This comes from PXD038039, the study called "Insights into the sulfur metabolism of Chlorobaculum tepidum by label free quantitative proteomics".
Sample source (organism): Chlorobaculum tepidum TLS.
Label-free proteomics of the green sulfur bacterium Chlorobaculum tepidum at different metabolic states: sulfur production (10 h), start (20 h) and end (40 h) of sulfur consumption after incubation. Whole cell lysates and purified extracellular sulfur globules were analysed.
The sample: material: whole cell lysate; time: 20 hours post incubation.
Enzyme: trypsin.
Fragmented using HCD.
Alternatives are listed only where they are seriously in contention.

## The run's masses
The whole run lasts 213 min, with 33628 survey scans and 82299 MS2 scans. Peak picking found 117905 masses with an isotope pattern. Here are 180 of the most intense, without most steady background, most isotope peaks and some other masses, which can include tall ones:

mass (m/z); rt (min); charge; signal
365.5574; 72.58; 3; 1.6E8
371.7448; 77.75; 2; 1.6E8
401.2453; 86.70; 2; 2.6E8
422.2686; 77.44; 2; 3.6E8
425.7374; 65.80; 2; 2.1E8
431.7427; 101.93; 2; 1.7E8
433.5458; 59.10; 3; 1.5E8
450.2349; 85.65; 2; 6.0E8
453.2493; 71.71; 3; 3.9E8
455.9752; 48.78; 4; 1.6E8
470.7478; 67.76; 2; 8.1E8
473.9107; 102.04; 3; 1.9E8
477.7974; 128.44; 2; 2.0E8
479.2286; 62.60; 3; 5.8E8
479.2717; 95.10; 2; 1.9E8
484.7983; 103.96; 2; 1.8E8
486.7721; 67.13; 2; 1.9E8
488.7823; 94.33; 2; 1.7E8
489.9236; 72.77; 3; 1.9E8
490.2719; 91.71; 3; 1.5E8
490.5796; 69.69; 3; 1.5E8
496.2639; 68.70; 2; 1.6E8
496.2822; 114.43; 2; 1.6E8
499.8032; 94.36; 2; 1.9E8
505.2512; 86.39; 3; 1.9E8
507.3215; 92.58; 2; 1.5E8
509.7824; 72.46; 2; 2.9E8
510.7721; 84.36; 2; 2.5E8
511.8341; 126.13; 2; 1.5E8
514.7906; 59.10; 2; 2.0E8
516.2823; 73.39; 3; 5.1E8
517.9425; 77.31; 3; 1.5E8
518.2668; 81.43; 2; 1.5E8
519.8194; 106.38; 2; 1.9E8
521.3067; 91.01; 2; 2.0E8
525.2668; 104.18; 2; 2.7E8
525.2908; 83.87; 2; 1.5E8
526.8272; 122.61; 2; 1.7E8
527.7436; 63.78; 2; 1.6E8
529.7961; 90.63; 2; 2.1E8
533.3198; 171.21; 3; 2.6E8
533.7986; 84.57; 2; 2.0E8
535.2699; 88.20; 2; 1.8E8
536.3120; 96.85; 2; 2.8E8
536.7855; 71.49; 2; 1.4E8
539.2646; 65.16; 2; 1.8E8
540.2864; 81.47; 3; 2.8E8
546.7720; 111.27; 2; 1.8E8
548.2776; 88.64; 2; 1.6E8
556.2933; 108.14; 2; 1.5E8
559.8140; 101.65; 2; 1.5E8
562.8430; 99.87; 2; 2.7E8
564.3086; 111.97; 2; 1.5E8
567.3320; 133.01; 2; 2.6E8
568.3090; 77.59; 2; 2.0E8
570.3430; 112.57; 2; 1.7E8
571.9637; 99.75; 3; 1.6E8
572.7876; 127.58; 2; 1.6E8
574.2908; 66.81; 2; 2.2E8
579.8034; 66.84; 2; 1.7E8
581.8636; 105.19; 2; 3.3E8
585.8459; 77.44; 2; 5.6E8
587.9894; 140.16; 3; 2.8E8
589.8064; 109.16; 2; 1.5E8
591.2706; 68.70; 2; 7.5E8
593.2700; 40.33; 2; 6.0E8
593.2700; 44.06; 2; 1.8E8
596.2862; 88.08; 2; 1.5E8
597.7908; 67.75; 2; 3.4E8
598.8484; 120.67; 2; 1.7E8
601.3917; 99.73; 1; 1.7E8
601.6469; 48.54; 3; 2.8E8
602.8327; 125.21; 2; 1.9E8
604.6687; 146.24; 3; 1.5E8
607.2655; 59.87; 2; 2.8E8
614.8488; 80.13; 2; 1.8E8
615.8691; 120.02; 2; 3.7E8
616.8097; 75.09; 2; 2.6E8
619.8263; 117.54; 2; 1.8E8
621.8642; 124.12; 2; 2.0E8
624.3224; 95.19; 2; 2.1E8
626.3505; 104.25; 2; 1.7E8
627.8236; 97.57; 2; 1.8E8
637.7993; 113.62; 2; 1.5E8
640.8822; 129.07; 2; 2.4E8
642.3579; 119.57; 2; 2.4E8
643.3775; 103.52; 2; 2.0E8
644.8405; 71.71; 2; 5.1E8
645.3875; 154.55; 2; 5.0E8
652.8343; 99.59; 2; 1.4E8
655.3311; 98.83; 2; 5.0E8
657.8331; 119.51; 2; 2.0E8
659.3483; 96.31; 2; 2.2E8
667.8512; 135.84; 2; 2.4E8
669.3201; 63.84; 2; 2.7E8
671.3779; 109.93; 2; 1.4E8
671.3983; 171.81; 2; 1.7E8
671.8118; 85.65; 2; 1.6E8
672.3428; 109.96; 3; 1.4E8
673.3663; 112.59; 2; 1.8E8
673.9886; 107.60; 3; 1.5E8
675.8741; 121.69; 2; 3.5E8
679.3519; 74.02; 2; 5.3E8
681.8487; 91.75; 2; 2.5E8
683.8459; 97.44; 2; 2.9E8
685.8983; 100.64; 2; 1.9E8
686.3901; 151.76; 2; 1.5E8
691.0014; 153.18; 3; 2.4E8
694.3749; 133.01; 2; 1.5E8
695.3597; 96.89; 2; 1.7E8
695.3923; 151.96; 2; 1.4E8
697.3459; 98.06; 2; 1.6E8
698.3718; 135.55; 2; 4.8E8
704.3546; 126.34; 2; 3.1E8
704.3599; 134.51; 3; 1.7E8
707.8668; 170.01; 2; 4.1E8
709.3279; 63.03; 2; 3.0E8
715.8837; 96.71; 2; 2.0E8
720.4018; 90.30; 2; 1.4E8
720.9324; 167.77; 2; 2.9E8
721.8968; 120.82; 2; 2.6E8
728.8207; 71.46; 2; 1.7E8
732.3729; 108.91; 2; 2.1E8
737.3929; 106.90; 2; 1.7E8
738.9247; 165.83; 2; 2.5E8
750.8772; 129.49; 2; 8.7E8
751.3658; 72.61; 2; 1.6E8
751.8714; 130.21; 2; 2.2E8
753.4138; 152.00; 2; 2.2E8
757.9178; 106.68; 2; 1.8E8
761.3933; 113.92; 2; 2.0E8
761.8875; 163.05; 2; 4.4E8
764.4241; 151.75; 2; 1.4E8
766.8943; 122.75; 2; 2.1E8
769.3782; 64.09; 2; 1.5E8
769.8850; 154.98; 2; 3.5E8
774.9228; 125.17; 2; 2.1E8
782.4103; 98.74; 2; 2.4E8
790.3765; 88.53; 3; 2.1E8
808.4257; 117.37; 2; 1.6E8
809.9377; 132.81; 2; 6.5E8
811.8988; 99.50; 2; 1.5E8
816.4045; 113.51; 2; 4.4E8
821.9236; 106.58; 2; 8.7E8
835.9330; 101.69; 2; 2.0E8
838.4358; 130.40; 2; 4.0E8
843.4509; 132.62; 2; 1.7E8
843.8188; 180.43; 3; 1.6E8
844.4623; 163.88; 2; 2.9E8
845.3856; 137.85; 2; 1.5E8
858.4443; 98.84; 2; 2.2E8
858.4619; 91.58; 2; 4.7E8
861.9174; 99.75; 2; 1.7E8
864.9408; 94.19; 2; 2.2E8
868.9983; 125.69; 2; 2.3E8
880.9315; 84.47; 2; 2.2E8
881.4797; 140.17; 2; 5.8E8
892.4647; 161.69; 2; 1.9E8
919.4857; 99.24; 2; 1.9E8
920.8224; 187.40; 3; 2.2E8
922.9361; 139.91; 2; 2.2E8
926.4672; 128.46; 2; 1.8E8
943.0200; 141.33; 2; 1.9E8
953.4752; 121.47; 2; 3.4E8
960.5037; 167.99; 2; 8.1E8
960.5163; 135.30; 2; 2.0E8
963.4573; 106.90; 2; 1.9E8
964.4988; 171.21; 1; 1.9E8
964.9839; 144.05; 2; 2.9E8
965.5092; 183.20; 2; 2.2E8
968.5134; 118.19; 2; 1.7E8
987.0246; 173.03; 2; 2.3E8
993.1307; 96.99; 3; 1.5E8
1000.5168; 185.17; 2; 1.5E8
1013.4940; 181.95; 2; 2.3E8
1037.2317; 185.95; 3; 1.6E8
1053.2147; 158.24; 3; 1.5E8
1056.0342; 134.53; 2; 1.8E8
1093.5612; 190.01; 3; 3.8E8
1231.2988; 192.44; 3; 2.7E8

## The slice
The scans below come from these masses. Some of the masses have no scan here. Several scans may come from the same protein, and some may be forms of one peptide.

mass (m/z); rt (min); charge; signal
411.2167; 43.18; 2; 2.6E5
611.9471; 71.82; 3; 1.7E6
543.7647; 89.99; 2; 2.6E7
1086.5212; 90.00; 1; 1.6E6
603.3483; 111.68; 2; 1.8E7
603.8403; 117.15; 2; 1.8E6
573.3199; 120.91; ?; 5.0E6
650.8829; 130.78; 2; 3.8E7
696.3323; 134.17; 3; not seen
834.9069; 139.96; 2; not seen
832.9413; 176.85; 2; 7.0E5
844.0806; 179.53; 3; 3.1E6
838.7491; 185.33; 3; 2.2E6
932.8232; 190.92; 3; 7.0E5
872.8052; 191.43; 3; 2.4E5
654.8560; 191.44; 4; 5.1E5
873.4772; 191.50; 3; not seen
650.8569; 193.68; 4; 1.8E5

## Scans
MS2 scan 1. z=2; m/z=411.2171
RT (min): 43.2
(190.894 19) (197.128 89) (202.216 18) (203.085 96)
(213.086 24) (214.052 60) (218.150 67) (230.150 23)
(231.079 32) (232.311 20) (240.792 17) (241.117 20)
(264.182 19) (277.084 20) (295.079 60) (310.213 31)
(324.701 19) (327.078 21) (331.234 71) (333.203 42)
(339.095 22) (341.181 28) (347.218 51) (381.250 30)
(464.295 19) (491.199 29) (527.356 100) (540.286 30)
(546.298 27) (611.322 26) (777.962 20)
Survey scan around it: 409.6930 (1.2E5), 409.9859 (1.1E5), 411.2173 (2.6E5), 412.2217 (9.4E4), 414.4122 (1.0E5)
Explained peaks:
218.150	y2
231.079	b2-64
264.182	y5^2+
295.079	b2
310.213	int. PVI
331.234	y3
381.250	int. PVIA
491.199	b4
527.356	y5
540.286	b5-64
611.322	b6-64
Assignment: M(+15.99)M(+15.99)PVIAK
Posterior probability: 0.99
Alternative assignments: none in contention

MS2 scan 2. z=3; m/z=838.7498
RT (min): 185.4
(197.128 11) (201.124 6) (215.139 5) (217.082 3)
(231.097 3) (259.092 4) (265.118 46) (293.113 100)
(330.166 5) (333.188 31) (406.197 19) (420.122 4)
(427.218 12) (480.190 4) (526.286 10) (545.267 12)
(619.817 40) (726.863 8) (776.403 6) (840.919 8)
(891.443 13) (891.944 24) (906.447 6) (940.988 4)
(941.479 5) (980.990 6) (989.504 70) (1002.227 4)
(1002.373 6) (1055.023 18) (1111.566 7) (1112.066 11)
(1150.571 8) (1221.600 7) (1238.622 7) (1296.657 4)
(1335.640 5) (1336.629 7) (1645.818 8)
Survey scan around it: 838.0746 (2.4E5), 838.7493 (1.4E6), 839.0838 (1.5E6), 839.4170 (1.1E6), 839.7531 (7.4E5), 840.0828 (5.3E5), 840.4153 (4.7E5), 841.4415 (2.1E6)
Explained peaks:
197.128	int. PV
201.124	int. VT
231.097	int. TE
265.118	a2
293.113	b2
330.166	int. VTE
333.188	y3
406.197	b3
427.218	int. PVTE
526.286	int. PVTEV
545.267	y5
619.817	y11^2+
726.863	y13^2+
776.403	y14^2+
840.919	y15^2+
891.443	y16^2+
891.944	y16^2+ iso1
980.990	y18-17^2+
989.504	y18^2+
1055.023	y19^2+
1111.566	y20^2+
1112.066	y20^2+ iso1
1150.571	y10-17
1221.600	y11-17
1238.622	y11
1335.640	y12-18
1336.629	y12-17
Assignment: YEIMPVTEVVDAFFATRPDASR
Posterior probability: 0.99
Alternative assignments: none in contention

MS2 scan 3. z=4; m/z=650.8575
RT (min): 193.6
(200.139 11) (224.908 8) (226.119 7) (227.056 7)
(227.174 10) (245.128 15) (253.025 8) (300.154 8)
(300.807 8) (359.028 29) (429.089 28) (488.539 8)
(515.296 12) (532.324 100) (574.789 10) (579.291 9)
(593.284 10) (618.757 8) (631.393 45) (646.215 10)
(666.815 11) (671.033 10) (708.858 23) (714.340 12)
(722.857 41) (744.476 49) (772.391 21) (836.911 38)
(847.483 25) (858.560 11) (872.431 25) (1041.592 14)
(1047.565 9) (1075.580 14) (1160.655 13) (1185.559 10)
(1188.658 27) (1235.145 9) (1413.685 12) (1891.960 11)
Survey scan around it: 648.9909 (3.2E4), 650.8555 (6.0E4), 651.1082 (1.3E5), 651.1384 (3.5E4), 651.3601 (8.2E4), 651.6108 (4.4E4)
Explained peaks:
226.119	int. PQ
227.174	int. IL
245.128	int. PF
300.154	b5^2+
515.296	y4-17
532.324	y4
631.393	y5
714.340	b12-17^2+
722.857	b12^2+
744.476	y6
772.391	b13^2+
836.911	b14^2+
872.431	b15^2+
Assignment: MKPQNLHFDYGLVEAILVPFIR
Posterior probability: 0.90
Alternative assignments: none in contention

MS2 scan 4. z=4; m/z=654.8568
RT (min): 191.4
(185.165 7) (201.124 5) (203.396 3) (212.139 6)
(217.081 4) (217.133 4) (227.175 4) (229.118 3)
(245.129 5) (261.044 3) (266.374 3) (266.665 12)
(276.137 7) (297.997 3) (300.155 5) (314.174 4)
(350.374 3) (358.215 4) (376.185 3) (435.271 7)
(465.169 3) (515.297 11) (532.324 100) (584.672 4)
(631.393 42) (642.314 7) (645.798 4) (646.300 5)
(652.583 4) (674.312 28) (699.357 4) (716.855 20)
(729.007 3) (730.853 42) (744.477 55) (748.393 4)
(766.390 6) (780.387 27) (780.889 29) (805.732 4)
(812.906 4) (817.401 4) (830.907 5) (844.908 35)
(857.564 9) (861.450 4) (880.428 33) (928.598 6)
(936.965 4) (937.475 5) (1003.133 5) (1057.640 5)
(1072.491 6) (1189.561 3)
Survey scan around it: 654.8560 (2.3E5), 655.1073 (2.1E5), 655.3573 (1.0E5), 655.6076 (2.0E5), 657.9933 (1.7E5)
Relative to scan 3, the neutral mass is about 16.00 Da heavier. Shared peaks include scan 3's y4, y5 and y6. Shifted by that mass, divided by the ion's charge: scan 3's b12^2+ to 730.853, b13^2+ to 780.387, b14^2+ to 844.908, b15^2+ to 880.428.
Explained peaks:
201.124	int. VE-28
212.139	b2-64
217.133	int. PF-28
227.175	int. IL
229.118	int. VE
245.129	int. PF
266.665	y4^2+
276.137	b2
300.155	int. VEA
314.174	int. EAI
358.215	int. PFI
435.271	y3
515.297	y4-17
532.324	y4
631.393	y5
645.798	b10^2+
646.300	b10^2+ iso1
674.312	b11^2+
730.853	b12^2+
744.477	y6
780.387	b13^2+
780.889	b13^2+ iso1
844.908	b14^2+
857.564	y7
880.428	b15^2+
928.598	y8
936.965	b16^2+
1057.640	y9
Assignment: M(+15.99)KPQNLHFDYGLVEAILVPFIR
Posterior probability: 0.99
Alternative assignments: none in contention

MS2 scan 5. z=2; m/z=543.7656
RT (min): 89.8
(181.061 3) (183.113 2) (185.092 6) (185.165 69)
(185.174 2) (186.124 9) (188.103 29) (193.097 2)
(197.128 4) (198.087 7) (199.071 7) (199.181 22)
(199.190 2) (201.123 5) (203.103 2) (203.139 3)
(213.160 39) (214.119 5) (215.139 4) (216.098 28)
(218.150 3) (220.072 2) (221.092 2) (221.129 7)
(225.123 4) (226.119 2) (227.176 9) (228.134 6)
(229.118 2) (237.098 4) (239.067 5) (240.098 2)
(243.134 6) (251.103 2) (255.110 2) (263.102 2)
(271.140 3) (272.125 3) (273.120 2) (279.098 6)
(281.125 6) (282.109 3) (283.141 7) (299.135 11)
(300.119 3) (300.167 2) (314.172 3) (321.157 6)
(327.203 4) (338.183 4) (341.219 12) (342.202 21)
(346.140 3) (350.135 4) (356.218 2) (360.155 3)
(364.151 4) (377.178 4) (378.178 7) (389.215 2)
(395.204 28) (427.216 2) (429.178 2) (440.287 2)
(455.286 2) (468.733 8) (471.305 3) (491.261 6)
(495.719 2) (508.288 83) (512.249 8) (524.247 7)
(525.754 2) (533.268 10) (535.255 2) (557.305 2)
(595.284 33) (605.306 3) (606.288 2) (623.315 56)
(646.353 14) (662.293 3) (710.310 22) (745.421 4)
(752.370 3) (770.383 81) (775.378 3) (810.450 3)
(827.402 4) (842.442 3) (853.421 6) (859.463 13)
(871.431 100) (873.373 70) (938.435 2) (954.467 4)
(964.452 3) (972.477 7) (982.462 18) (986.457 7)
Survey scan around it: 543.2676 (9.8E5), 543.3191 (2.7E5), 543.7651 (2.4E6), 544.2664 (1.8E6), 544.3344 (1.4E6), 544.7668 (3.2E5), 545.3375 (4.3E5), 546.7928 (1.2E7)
Explained peaks:
185.092	int. TT-18
188.103	a2
193.097	int. GY-28
198.087	b2-18
199.071	b2-17
201.123	int. DL-28
203.103	int. TT
216.098	b2
221.092	int. GY
229.118	int. DL
263.102	int. FD
299.135	b3-18
300.119	b3-17
321.157	y2-17
338.183	y2
346.140	int. TFD-18
364.151	int. TFD
377.178	y6-17^2+
378.178	y3-17
395.204	y3
427.216	y7-18^2+
491.261	y4-17
508.288	y4
535.255	p-17^2+
605.306	y5-18
606.288	y5-17
623.315	y5
752.370	y6-18
770.383	y6
853.421	y7-18
871.431	y7
954.467	y8-18
972.477	y8
Assignment: NTTFDLGYR
Posterior probability: 0.99
Alternative assignments: none in contention
Looks chimeric with: IINVLGSNGKA [z=2] - y2 218.150, b2 227.176, b3 341.219, y4 389.215, b4 440.287, y6 533.268, y7 646.353, y8 745.421, y9 859.463

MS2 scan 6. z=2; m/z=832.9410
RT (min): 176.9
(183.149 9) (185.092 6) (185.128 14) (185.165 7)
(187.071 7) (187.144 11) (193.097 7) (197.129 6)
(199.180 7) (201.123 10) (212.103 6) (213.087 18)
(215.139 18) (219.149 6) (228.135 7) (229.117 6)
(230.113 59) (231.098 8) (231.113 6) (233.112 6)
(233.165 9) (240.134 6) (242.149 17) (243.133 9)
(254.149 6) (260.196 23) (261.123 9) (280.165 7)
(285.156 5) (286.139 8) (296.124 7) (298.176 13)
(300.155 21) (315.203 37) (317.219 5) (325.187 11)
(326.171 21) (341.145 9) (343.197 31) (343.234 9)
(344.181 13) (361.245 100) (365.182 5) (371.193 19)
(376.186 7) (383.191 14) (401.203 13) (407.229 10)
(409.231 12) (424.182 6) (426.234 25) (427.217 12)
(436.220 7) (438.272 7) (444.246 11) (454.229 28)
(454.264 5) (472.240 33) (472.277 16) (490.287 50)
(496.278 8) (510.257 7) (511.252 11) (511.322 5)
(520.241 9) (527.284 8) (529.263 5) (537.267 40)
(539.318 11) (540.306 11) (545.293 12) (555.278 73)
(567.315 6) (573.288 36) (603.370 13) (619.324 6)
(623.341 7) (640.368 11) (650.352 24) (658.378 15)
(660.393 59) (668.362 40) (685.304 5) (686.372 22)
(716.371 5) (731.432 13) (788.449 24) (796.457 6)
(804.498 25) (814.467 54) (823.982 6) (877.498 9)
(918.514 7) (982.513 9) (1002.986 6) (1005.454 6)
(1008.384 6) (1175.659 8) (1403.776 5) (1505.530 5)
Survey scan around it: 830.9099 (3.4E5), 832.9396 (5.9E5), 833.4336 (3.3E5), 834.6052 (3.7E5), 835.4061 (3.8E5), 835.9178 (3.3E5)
Explained peaks:
185.128	b2
242.149	b3
407.229	y3
685.304	y5
796.457	b8
918.514	y8-64
982.513	y8
Assignment: ALGVENVLALMM(+15.99)PYK
Posterior probability: 0.45
Alternative assignments: ALGVENVLALM(+15.99)MPYK (prob. 0.40)
The doubt is over which residue is modified.

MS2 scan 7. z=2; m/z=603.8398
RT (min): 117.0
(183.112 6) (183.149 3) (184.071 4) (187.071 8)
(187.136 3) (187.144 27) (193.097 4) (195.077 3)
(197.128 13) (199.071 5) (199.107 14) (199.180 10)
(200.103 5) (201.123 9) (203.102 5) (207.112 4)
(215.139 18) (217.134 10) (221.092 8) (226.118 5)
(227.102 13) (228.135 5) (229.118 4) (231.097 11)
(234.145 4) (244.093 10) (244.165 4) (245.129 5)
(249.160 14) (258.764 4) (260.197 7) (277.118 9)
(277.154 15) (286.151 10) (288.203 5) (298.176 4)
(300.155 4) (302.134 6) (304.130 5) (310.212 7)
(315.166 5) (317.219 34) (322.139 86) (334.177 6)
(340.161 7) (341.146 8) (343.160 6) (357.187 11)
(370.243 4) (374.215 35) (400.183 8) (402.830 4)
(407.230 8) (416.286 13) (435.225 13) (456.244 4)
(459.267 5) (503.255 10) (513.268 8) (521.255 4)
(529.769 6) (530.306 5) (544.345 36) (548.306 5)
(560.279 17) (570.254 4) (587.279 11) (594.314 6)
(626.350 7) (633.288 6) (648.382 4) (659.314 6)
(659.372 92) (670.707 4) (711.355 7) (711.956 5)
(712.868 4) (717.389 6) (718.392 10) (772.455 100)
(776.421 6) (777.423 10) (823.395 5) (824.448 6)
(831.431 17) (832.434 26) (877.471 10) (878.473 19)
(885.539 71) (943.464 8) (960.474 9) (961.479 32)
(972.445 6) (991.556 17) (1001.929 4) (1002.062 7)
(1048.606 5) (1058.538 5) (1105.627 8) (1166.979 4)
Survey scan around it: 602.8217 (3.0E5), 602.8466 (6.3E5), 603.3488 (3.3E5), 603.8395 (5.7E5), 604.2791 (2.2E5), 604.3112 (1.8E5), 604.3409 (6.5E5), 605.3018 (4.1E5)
Explained peaks:
228.135	int. GAV
244.093	int. N(+0.98)GA
260.197	y2
304.130	b3-18
317.219	y3
322.139	b3
334.177	int. GYL
343.160	int. N(+0.98)GAV
407.230	a4
416.286	y4
435.225	b4
544.345	y6
548.306	b5
659.372	y7
772.455	y8
885.539	y9
1048.606	y10
1105.627	y11
Assignment: TGYLIN(+0.98)GAVGLK
Posterior probability: 0.99
Alternative assignments: none in contention

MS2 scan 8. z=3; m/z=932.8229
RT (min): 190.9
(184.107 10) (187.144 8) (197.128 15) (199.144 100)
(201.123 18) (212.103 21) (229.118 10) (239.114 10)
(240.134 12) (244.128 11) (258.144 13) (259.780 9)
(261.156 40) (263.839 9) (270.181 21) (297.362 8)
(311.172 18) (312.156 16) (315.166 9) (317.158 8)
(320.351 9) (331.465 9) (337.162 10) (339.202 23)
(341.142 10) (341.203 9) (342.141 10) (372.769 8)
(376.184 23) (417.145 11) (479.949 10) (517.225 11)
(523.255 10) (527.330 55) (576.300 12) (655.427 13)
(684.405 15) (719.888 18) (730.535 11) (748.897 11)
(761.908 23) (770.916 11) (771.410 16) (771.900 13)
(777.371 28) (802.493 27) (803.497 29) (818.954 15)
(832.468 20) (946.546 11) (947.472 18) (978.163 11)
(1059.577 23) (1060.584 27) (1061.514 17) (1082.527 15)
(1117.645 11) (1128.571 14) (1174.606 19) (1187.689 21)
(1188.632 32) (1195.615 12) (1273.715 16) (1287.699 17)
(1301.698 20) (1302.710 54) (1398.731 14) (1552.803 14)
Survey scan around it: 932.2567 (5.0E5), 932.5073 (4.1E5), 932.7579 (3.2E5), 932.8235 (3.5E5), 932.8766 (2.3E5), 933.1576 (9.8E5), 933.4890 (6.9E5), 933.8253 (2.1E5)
Explained peaks:
199.144	b2
240.134	int. VAS-18
244.128	y2-17
258.144	int. VAS
261.156	y2
270.181	b3
315.166	int. ISN
337.162	y6-17^2+
339.202	b4-18
376.184	y3
576.300	y5
777.371	y7
947.472	y9
1061.514	y10
1128.571	y21^2+
1174.606	y11
1287.699	y12
1398.731	y13-17
1552.803	y14
Assignment: VVASALDSMTVVAHQILNGISNSIDNK
Posterior probability: 0.90
Alternative assignments: none in contention
Looks chimeric with: SRDVILFIDELHTIIGAGGASGSLDASNIFKPALAR [z=4] - y5 527.330, y6 655.427, b6 684.405, y7 802.493, b9 1059.577, y11 1187.689, b10 1188.632, y12 1302.710

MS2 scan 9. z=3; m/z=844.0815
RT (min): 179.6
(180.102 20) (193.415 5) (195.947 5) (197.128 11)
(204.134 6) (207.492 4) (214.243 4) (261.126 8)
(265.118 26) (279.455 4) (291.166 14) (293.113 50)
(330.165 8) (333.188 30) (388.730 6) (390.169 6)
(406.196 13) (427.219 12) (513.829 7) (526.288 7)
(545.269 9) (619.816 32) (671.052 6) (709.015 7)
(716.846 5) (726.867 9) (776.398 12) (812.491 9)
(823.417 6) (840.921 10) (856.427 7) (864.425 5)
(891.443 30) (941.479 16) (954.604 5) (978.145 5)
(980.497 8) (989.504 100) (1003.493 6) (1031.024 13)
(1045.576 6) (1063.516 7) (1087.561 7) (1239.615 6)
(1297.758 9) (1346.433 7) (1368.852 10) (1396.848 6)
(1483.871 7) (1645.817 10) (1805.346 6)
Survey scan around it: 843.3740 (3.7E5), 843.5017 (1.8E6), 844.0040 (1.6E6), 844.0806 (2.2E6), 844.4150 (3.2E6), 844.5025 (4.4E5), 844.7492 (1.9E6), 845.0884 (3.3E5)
Against scan 2, this peptide measures about 16.00 Da heavier. Shared peaks include that scan's y3, y5, y11^2+, y13^2+, y14^2+, y15^2+, y16^2+ and y18^2+.
Explained peaks:
197.128	int. PV
261.126	int. IM(+15.99)
265.118	a2
293.113	b2
330.165	int. VTE
333.188	y3
390.169	int. EIM(+15.99)
406.196	b3
427.219	int. PVTE
526.288	int. PVTEV
545.269	y5
619.816	y11^2+
709.015	y19^3+
726.867	y13^2+
776.398	y14^2+
840.921	y15^2+
856.427	y8-17
891.443	y16^2+
980.497	y18-18^2+
989.504	y18^2+
1003.493	y9-17
Assignment: YEIM(+15.99)PVTEVVDAFFATRPDASR
Posterior probability: 0.90
Alternative assignments: none in contention

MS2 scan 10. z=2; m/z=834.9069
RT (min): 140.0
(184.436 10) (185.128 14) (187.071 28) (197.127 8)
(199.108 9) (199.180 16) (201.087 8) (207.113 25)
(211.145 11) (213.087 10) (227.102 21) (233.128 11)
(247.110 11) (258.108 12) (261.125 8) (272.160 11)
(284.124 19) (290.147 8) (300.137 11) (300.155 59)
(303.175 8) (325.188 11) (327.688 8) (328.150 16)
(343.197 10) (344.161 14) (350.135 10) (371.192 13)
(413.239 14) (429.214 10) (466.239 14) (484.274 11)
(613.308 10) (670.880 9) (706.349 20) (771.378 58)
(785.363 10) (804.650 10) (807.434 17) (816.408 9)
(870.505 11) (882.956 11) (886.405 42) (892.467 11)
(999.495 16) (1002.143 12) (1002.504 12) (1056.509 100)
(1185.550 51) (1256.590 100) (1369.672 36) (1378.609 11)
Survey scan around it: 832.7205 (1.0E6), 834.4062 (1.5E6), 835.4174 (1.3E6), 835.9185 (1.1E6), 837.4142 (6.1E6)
Explained peaks:
185.128	int. AI
187.071	b2
201.087	int. AE
258.108	int. AEG
272.160	a3
300.155	b3
303.175	y2
371.192	int. LAEG
413.239	b4
466.239	y3
484.274	b5
771.378	y6
886.405	y7
999.495	y8
1056.509	b11
1185.550	y10
1256.590	y11
1369.672	y12
Assignment: DAILAEGIDSAFYQR
Posterior probability: 0.90
Alternative assignments: none in contention

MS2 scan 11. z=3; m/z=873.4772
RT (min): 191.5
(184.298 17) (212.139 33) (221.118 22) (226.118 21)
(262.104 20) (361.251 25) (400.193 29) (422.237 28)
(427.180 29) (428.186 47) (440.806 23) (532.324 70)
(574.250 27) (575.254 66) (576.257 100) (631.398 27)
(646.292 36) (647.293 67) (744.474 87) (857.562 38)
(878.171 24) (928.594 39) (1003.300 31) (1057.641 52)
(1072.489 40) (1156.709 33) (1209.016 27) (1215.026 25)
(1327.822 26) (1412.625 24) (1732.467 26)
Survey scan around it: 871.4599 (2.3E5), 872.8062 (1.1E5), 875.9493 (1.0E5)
Explained peaks:
212.139	b2-64
532.324	y4
631.398	y5
744.474	y6
857.562	y7
928.594	y8
1057.641	y9
1156.709	y10
Assignment: M(+15.99)KPQNLHFDYGLVEAILVPFIR isolated at M+2
Posterior probability: 0.75
Alternative assignments: M(+15.99)KPQN(+0.98)LHFDYGLVEAILVPFIR isolated at M+1 (prob. 0.10); something else (prob. 0.15)
The 1 Da shift has two readings: isotope or deamidation.

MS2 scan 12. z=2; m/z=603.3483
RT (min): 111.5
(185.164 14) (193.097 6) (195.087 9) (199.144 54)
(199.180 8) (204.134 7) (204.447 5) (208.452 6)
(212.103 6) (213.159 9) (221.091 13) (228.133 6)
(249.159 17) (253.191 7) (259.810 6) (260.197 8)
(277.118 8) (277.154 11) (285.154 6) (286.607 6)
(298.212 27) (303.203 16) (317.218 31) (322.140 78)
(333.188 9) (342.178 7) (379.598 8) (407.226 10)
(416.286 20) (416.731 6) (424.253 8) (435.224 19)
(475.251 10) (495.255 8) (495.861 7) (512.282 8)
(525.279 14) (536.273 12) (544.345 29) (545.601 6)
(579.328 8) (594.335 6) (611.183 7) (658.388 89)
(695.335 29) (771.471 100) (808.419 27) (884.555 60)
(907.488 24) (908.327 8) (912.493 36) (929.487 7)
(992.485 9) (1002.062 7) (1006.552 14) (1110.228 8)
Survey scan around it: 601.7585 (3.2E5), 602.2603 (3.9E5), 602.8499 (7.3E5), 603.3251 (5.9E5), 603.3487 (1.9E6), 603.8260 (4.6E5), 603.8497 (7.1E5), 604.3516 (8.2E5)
Relative to scan 7, this peptide measures about 0.98 Da lighter. Shared peaks include scan 7's b3, b4, y2, y3, y4 and y6. Shifted by that mass: that scan's y7 to 658.388, y8 to 771.471, y9 to 884.555.
Explained peaks:
193.097	int. GY-28
221.091	int. GY
228.133	int. IN
249.159	int. YL-28
260.197	y2
277.154	int. YL
285.154	int. ING
317.218	y3
322.140	b3
342.178	int. NGAV
407.226	a4
416.286	y4
435.224	b4
544.345	y6
658.388	y7
771.471	y8
884.555	y9
Assignment: TGYLINGAVGLK
Posterior probability: 0.99
Alternative assignments: none in contention
Looks chimeric with: VVVVLGYGDVGK [z=2] - b2 199.144, y2 204.134, b3 298.212, y3 303.203, y5 475.251, y7 695.335, y8 808.419, y9 907.488, y10 1006.552

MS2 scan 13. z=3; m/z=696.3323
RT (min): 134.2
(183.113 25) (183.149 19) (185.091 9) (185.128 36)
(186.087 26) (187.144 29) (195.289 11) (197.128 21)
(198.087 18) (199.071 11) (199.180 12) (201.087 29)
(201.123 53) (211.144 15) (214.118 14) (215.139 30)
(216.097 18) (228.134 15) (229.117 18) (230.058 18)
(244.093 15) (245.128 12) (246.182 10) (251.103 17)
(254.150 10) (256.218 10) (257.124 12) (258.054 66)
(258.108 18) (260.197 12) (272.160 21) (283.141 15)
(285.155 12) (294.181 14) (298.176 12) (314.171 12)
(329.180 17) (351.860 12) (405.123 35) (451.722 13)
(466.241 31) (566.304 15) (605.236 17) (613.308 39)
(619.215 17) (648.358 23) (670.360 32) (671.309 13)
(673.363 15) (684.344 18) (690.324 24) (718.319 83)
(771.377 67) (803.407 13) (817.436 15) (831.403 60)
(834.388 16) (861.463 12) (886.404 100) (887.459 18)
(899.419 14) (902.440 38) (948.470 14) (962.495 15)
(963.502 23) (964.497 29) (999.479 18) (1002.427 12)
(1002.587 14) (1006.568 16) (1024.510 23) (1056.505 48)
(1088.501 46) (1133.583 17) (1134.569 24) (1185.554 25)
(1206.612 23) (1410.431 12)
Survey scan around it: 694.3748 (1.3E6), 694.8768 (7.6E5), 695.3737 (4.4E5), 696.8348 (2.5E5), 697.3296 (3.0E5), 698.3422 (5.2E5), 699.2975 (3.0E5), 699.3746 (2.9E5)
Against scan 10, the neutral mass is about 418.18 Da heavier. Shared peaks include scan 10's y3, y6, y7, y8 and y10. Moved by the same mass: that scan's b2 to 605.236 (b5 here), b3 to 718.319 (b6 here), b4 to 831.403 (b7 here), b5 to 902.440 (b8 here).
Explained peaks:
199.071	b2-64
201.087	b3-18^2+
258.108	int. AEG
314.171	int. LAE
451.722	b8^2+
466.241	y3
605.236	b5
613.308	y4
684.344	y5
690.324	p-18^3+
718.319	b6
771.377	y6
803.407	a7
831.403	b7
886.404	y7
902.440	b8
999.479	y8
1024.510	b10-64
1056.505	y9
1088.501	b10
1185.554	y10
Assignment: M(+15.99)DRDAILAEGIDSAFYQR
Posterior probability: 0.99
Alternative assignments: none in contention

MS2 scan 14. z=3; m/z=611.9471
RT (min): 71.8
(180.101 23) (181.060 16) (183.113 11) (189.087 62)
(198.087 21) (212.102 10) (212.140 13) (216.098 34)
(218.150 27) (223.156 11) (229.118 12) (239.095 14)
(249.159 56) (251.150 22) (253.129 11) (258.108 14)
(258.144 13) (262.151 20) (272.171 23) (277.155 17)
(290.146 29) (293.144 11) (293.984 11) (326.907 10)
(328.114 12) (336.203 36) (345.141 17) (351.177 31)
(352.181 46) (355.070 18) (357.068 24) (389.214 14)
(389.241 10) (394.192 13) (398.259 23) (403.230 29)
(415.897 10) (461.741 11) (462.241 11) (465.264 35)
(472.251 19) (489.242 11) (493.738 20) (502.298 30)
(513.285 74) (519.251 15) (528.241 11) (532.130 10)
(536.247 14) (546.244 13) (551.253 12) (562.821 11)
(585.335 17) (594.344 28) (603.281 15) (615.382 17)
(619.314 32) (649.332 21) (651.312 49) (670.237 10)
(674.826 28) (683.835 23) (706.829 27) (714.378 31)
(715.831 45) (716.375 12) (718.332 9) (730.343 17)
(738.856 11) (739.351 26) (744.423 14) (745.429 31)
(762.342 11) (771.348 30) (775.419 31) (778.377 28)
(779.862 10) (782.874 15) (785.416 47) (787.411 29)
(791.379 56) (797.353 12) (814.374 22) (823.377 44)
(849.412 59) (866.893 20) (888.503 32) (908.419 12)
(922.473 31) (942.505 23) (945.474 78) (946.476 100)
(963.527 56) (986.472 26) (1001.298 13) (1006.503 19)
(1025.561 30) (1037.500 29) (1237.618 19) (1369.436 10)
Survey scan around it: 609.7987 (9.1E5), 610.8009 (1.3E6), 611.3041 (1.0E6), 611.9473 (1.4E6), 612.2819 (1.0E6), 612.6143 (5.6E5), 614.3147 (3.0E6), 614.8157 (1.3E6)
Explained peaks:
189.087	b2
258.108	b3-18
290.146	y2
345.141	int. SQE
389.214	y3
461.741	y8-64^2+
462.241	y8-64^2+ iso1
472.251	y4-64
493.738	y8^2+
519.251	y9-64^2+
536.247	y4
551.253	y9^2+
585.335	y5-64
619.314	y11-64^2+
649.332	y5
651.312	y11^2+
683.835	y12-64^2+
706.829	y12-18^2+
714.378	y6-64
715.831	y12^2+
771.348	y13-17^2+
778.377	y6
779.862	y13^2+
785.416	y7-64
791.379	y14-64^2+
814.374	y14-18^2+
823.377	y14^2+
849.412	y7
866.893	y15^2+
922.473	y8-64
986.472	y8
1037.500	y9-64
1237.618	y11-64
Assignment: TSSQESLDHAELM(+15.99)VDR
Posterior probability: 0.99
Alternative assignments: none in contention
Looks chimeric with: GTGNM(+15.99)ELVLDR [z=2] - b3 216.098, y3 403.230, y4 502.298, y5 615.382, y6 744.423

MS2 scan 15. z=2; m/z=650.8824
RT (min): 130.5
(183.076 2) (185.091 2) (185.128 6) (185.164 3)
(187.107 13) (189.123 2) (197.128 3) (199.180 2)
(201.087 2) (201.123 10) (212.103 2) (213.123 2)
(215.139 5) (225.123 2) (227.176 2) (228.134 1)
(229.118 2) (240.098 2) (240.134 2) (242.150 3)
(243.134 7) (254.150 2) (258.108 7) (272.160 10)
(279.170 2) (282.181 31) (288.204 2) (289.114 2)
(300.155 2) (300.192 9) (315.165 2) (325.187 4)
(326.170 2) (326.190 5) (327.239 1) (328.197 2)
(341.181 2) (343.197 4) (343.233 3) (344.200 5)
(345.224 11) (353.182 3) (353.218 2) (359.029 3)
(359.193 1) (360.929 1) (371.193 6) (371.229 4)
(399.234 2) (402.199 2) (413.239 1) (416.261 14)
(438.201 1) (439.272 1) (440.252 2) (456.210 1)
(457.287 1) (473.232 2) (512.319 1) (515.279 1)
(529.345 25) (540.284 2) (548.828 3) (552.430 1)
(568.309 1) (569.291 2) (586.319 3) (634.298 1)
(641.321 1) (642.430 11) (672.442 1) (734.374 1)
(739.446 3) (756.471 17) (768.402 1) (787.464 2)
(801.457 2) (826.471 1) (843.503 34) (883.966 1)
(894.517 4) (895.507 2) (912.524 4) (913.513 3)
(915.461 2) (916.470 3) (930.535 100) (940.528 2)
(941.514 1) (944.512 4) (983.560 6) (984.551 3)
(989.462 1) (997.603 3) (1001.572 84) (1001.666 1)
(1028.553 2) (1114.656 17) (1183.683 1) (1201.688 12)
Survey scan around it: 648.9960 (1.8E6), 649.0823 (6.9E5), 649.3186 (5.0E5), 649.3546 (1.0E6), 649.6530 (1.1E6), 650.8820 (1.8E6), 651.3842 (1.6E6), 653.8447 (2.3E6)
Explained peaks:
185.128	int. LA
187.107	b2
199.180	int. IL-28
201.123	int. SL
227.176	int. IL
228.134	int. NI
242.150	int. LAG
254.150	int. SLA-18
272.160	int. SLA
282.181	b3-18
288.204	y2
289.114	int. SSN
300.192	b3
315.165	int. SNI
328.197	y3-17
343.233	a4
345.224	y3
353.218	b4-18
359.193	int. SLAS
371.229	b4
399.234	y4-17
402.199	int. SSNI
416.261	y4
440.252	b5-18
512.319	y5-17
529.345	y5
548.828	y11-18^2+
641.321	b7-18
642.430	y6
739.446	y7-17
756.471	y7
826.471	y8-17
843.503	y8
912.524	y9-18
913.513	y9-17
930.535	y9
983.560	y10-18
984.551	y10-17
1001.572	y10
1114.656	y11
1183.683	y12-18
1201.688	y12
Assignment: VSLASSNILAGIR
Posterior probability: 0.99
Alternative assignments: none in contention

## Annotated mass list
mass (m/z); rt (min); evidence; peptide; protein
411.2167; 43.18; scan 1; M(+15.99)M(+15.99)PVIAK; nadE
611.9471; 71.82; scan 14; TSSQESLDHAELM(+15.99)VDR; nadE
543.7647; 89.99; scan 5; NTTFDLGYR; Outer surface protein, putative (Q8KAL2)
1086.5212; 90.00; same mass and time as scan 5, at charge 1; NTTFDLGYR; Outer surface protein, putative (Q8KAL2)
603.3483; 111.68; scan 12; TGYLINGAVGLK; Outer surface protein, putative (Q8KAL2)
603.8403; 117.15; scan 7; TGYLIN(+0.98)GAVGLK; Outer surface protein, putative (Q8KAL2)
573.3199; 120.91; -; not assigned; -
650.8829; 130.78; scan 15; VSLASSNILAGIR; Outer surface protein, putative (Q8KAL2)
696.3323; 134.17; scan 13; M(+15.99)DRDAILAEGIDSAFYQR; nadE
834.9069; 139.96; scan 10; DAILAEGIDSAFYQR; nadE
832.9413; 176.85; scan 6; ALGVENVLALMM(+15.99)PYK (site uncertain); nadE
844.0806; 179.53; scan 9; YEIM(+15.99)PVTEVVDAFFATRPDASR; nadE
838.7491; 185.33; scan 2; YEIMPVTEVVDAFFATRPDASR; nadE
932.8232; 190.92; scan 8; VVASALDSMTVVAHQILNGISNSIDNK; Uncharacterized protein (Q8KFL6)
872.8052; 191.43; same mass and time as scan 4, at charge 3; M(+15.99)KPQNLHFDYGLVEAILVPFIR; nadE
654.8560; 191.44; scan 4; M(+15.99)KPQNLHFDYGLVEAILVPFIR; nadE
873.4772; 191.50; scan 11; M(+15.99)KPQNLHFDYGLVEAILVPFIR isolated at M+2 (uncertain); nadE
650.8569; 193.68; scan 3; MKPQNLHFDYGLVEAILVPFIR; nadE

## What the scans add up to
- Scans 1, 2, 3, 4, 6, 9, 10, 11, 13 and 14: 7 peptides of NH(3)-dependent NAD(+) synthetase (nadE, Q8KEX2). These scans cover residues 1-22, 53-83, 88-109, 221-238 and 251-257 of its 277 residues.
- Scans 5, 7, 12 and 15: 3 peptides of Outer surface protein, putative (CT2144, Q8KAL2). These scans cover residues 50-61, 155-163 and 177-189 of its 192 residues.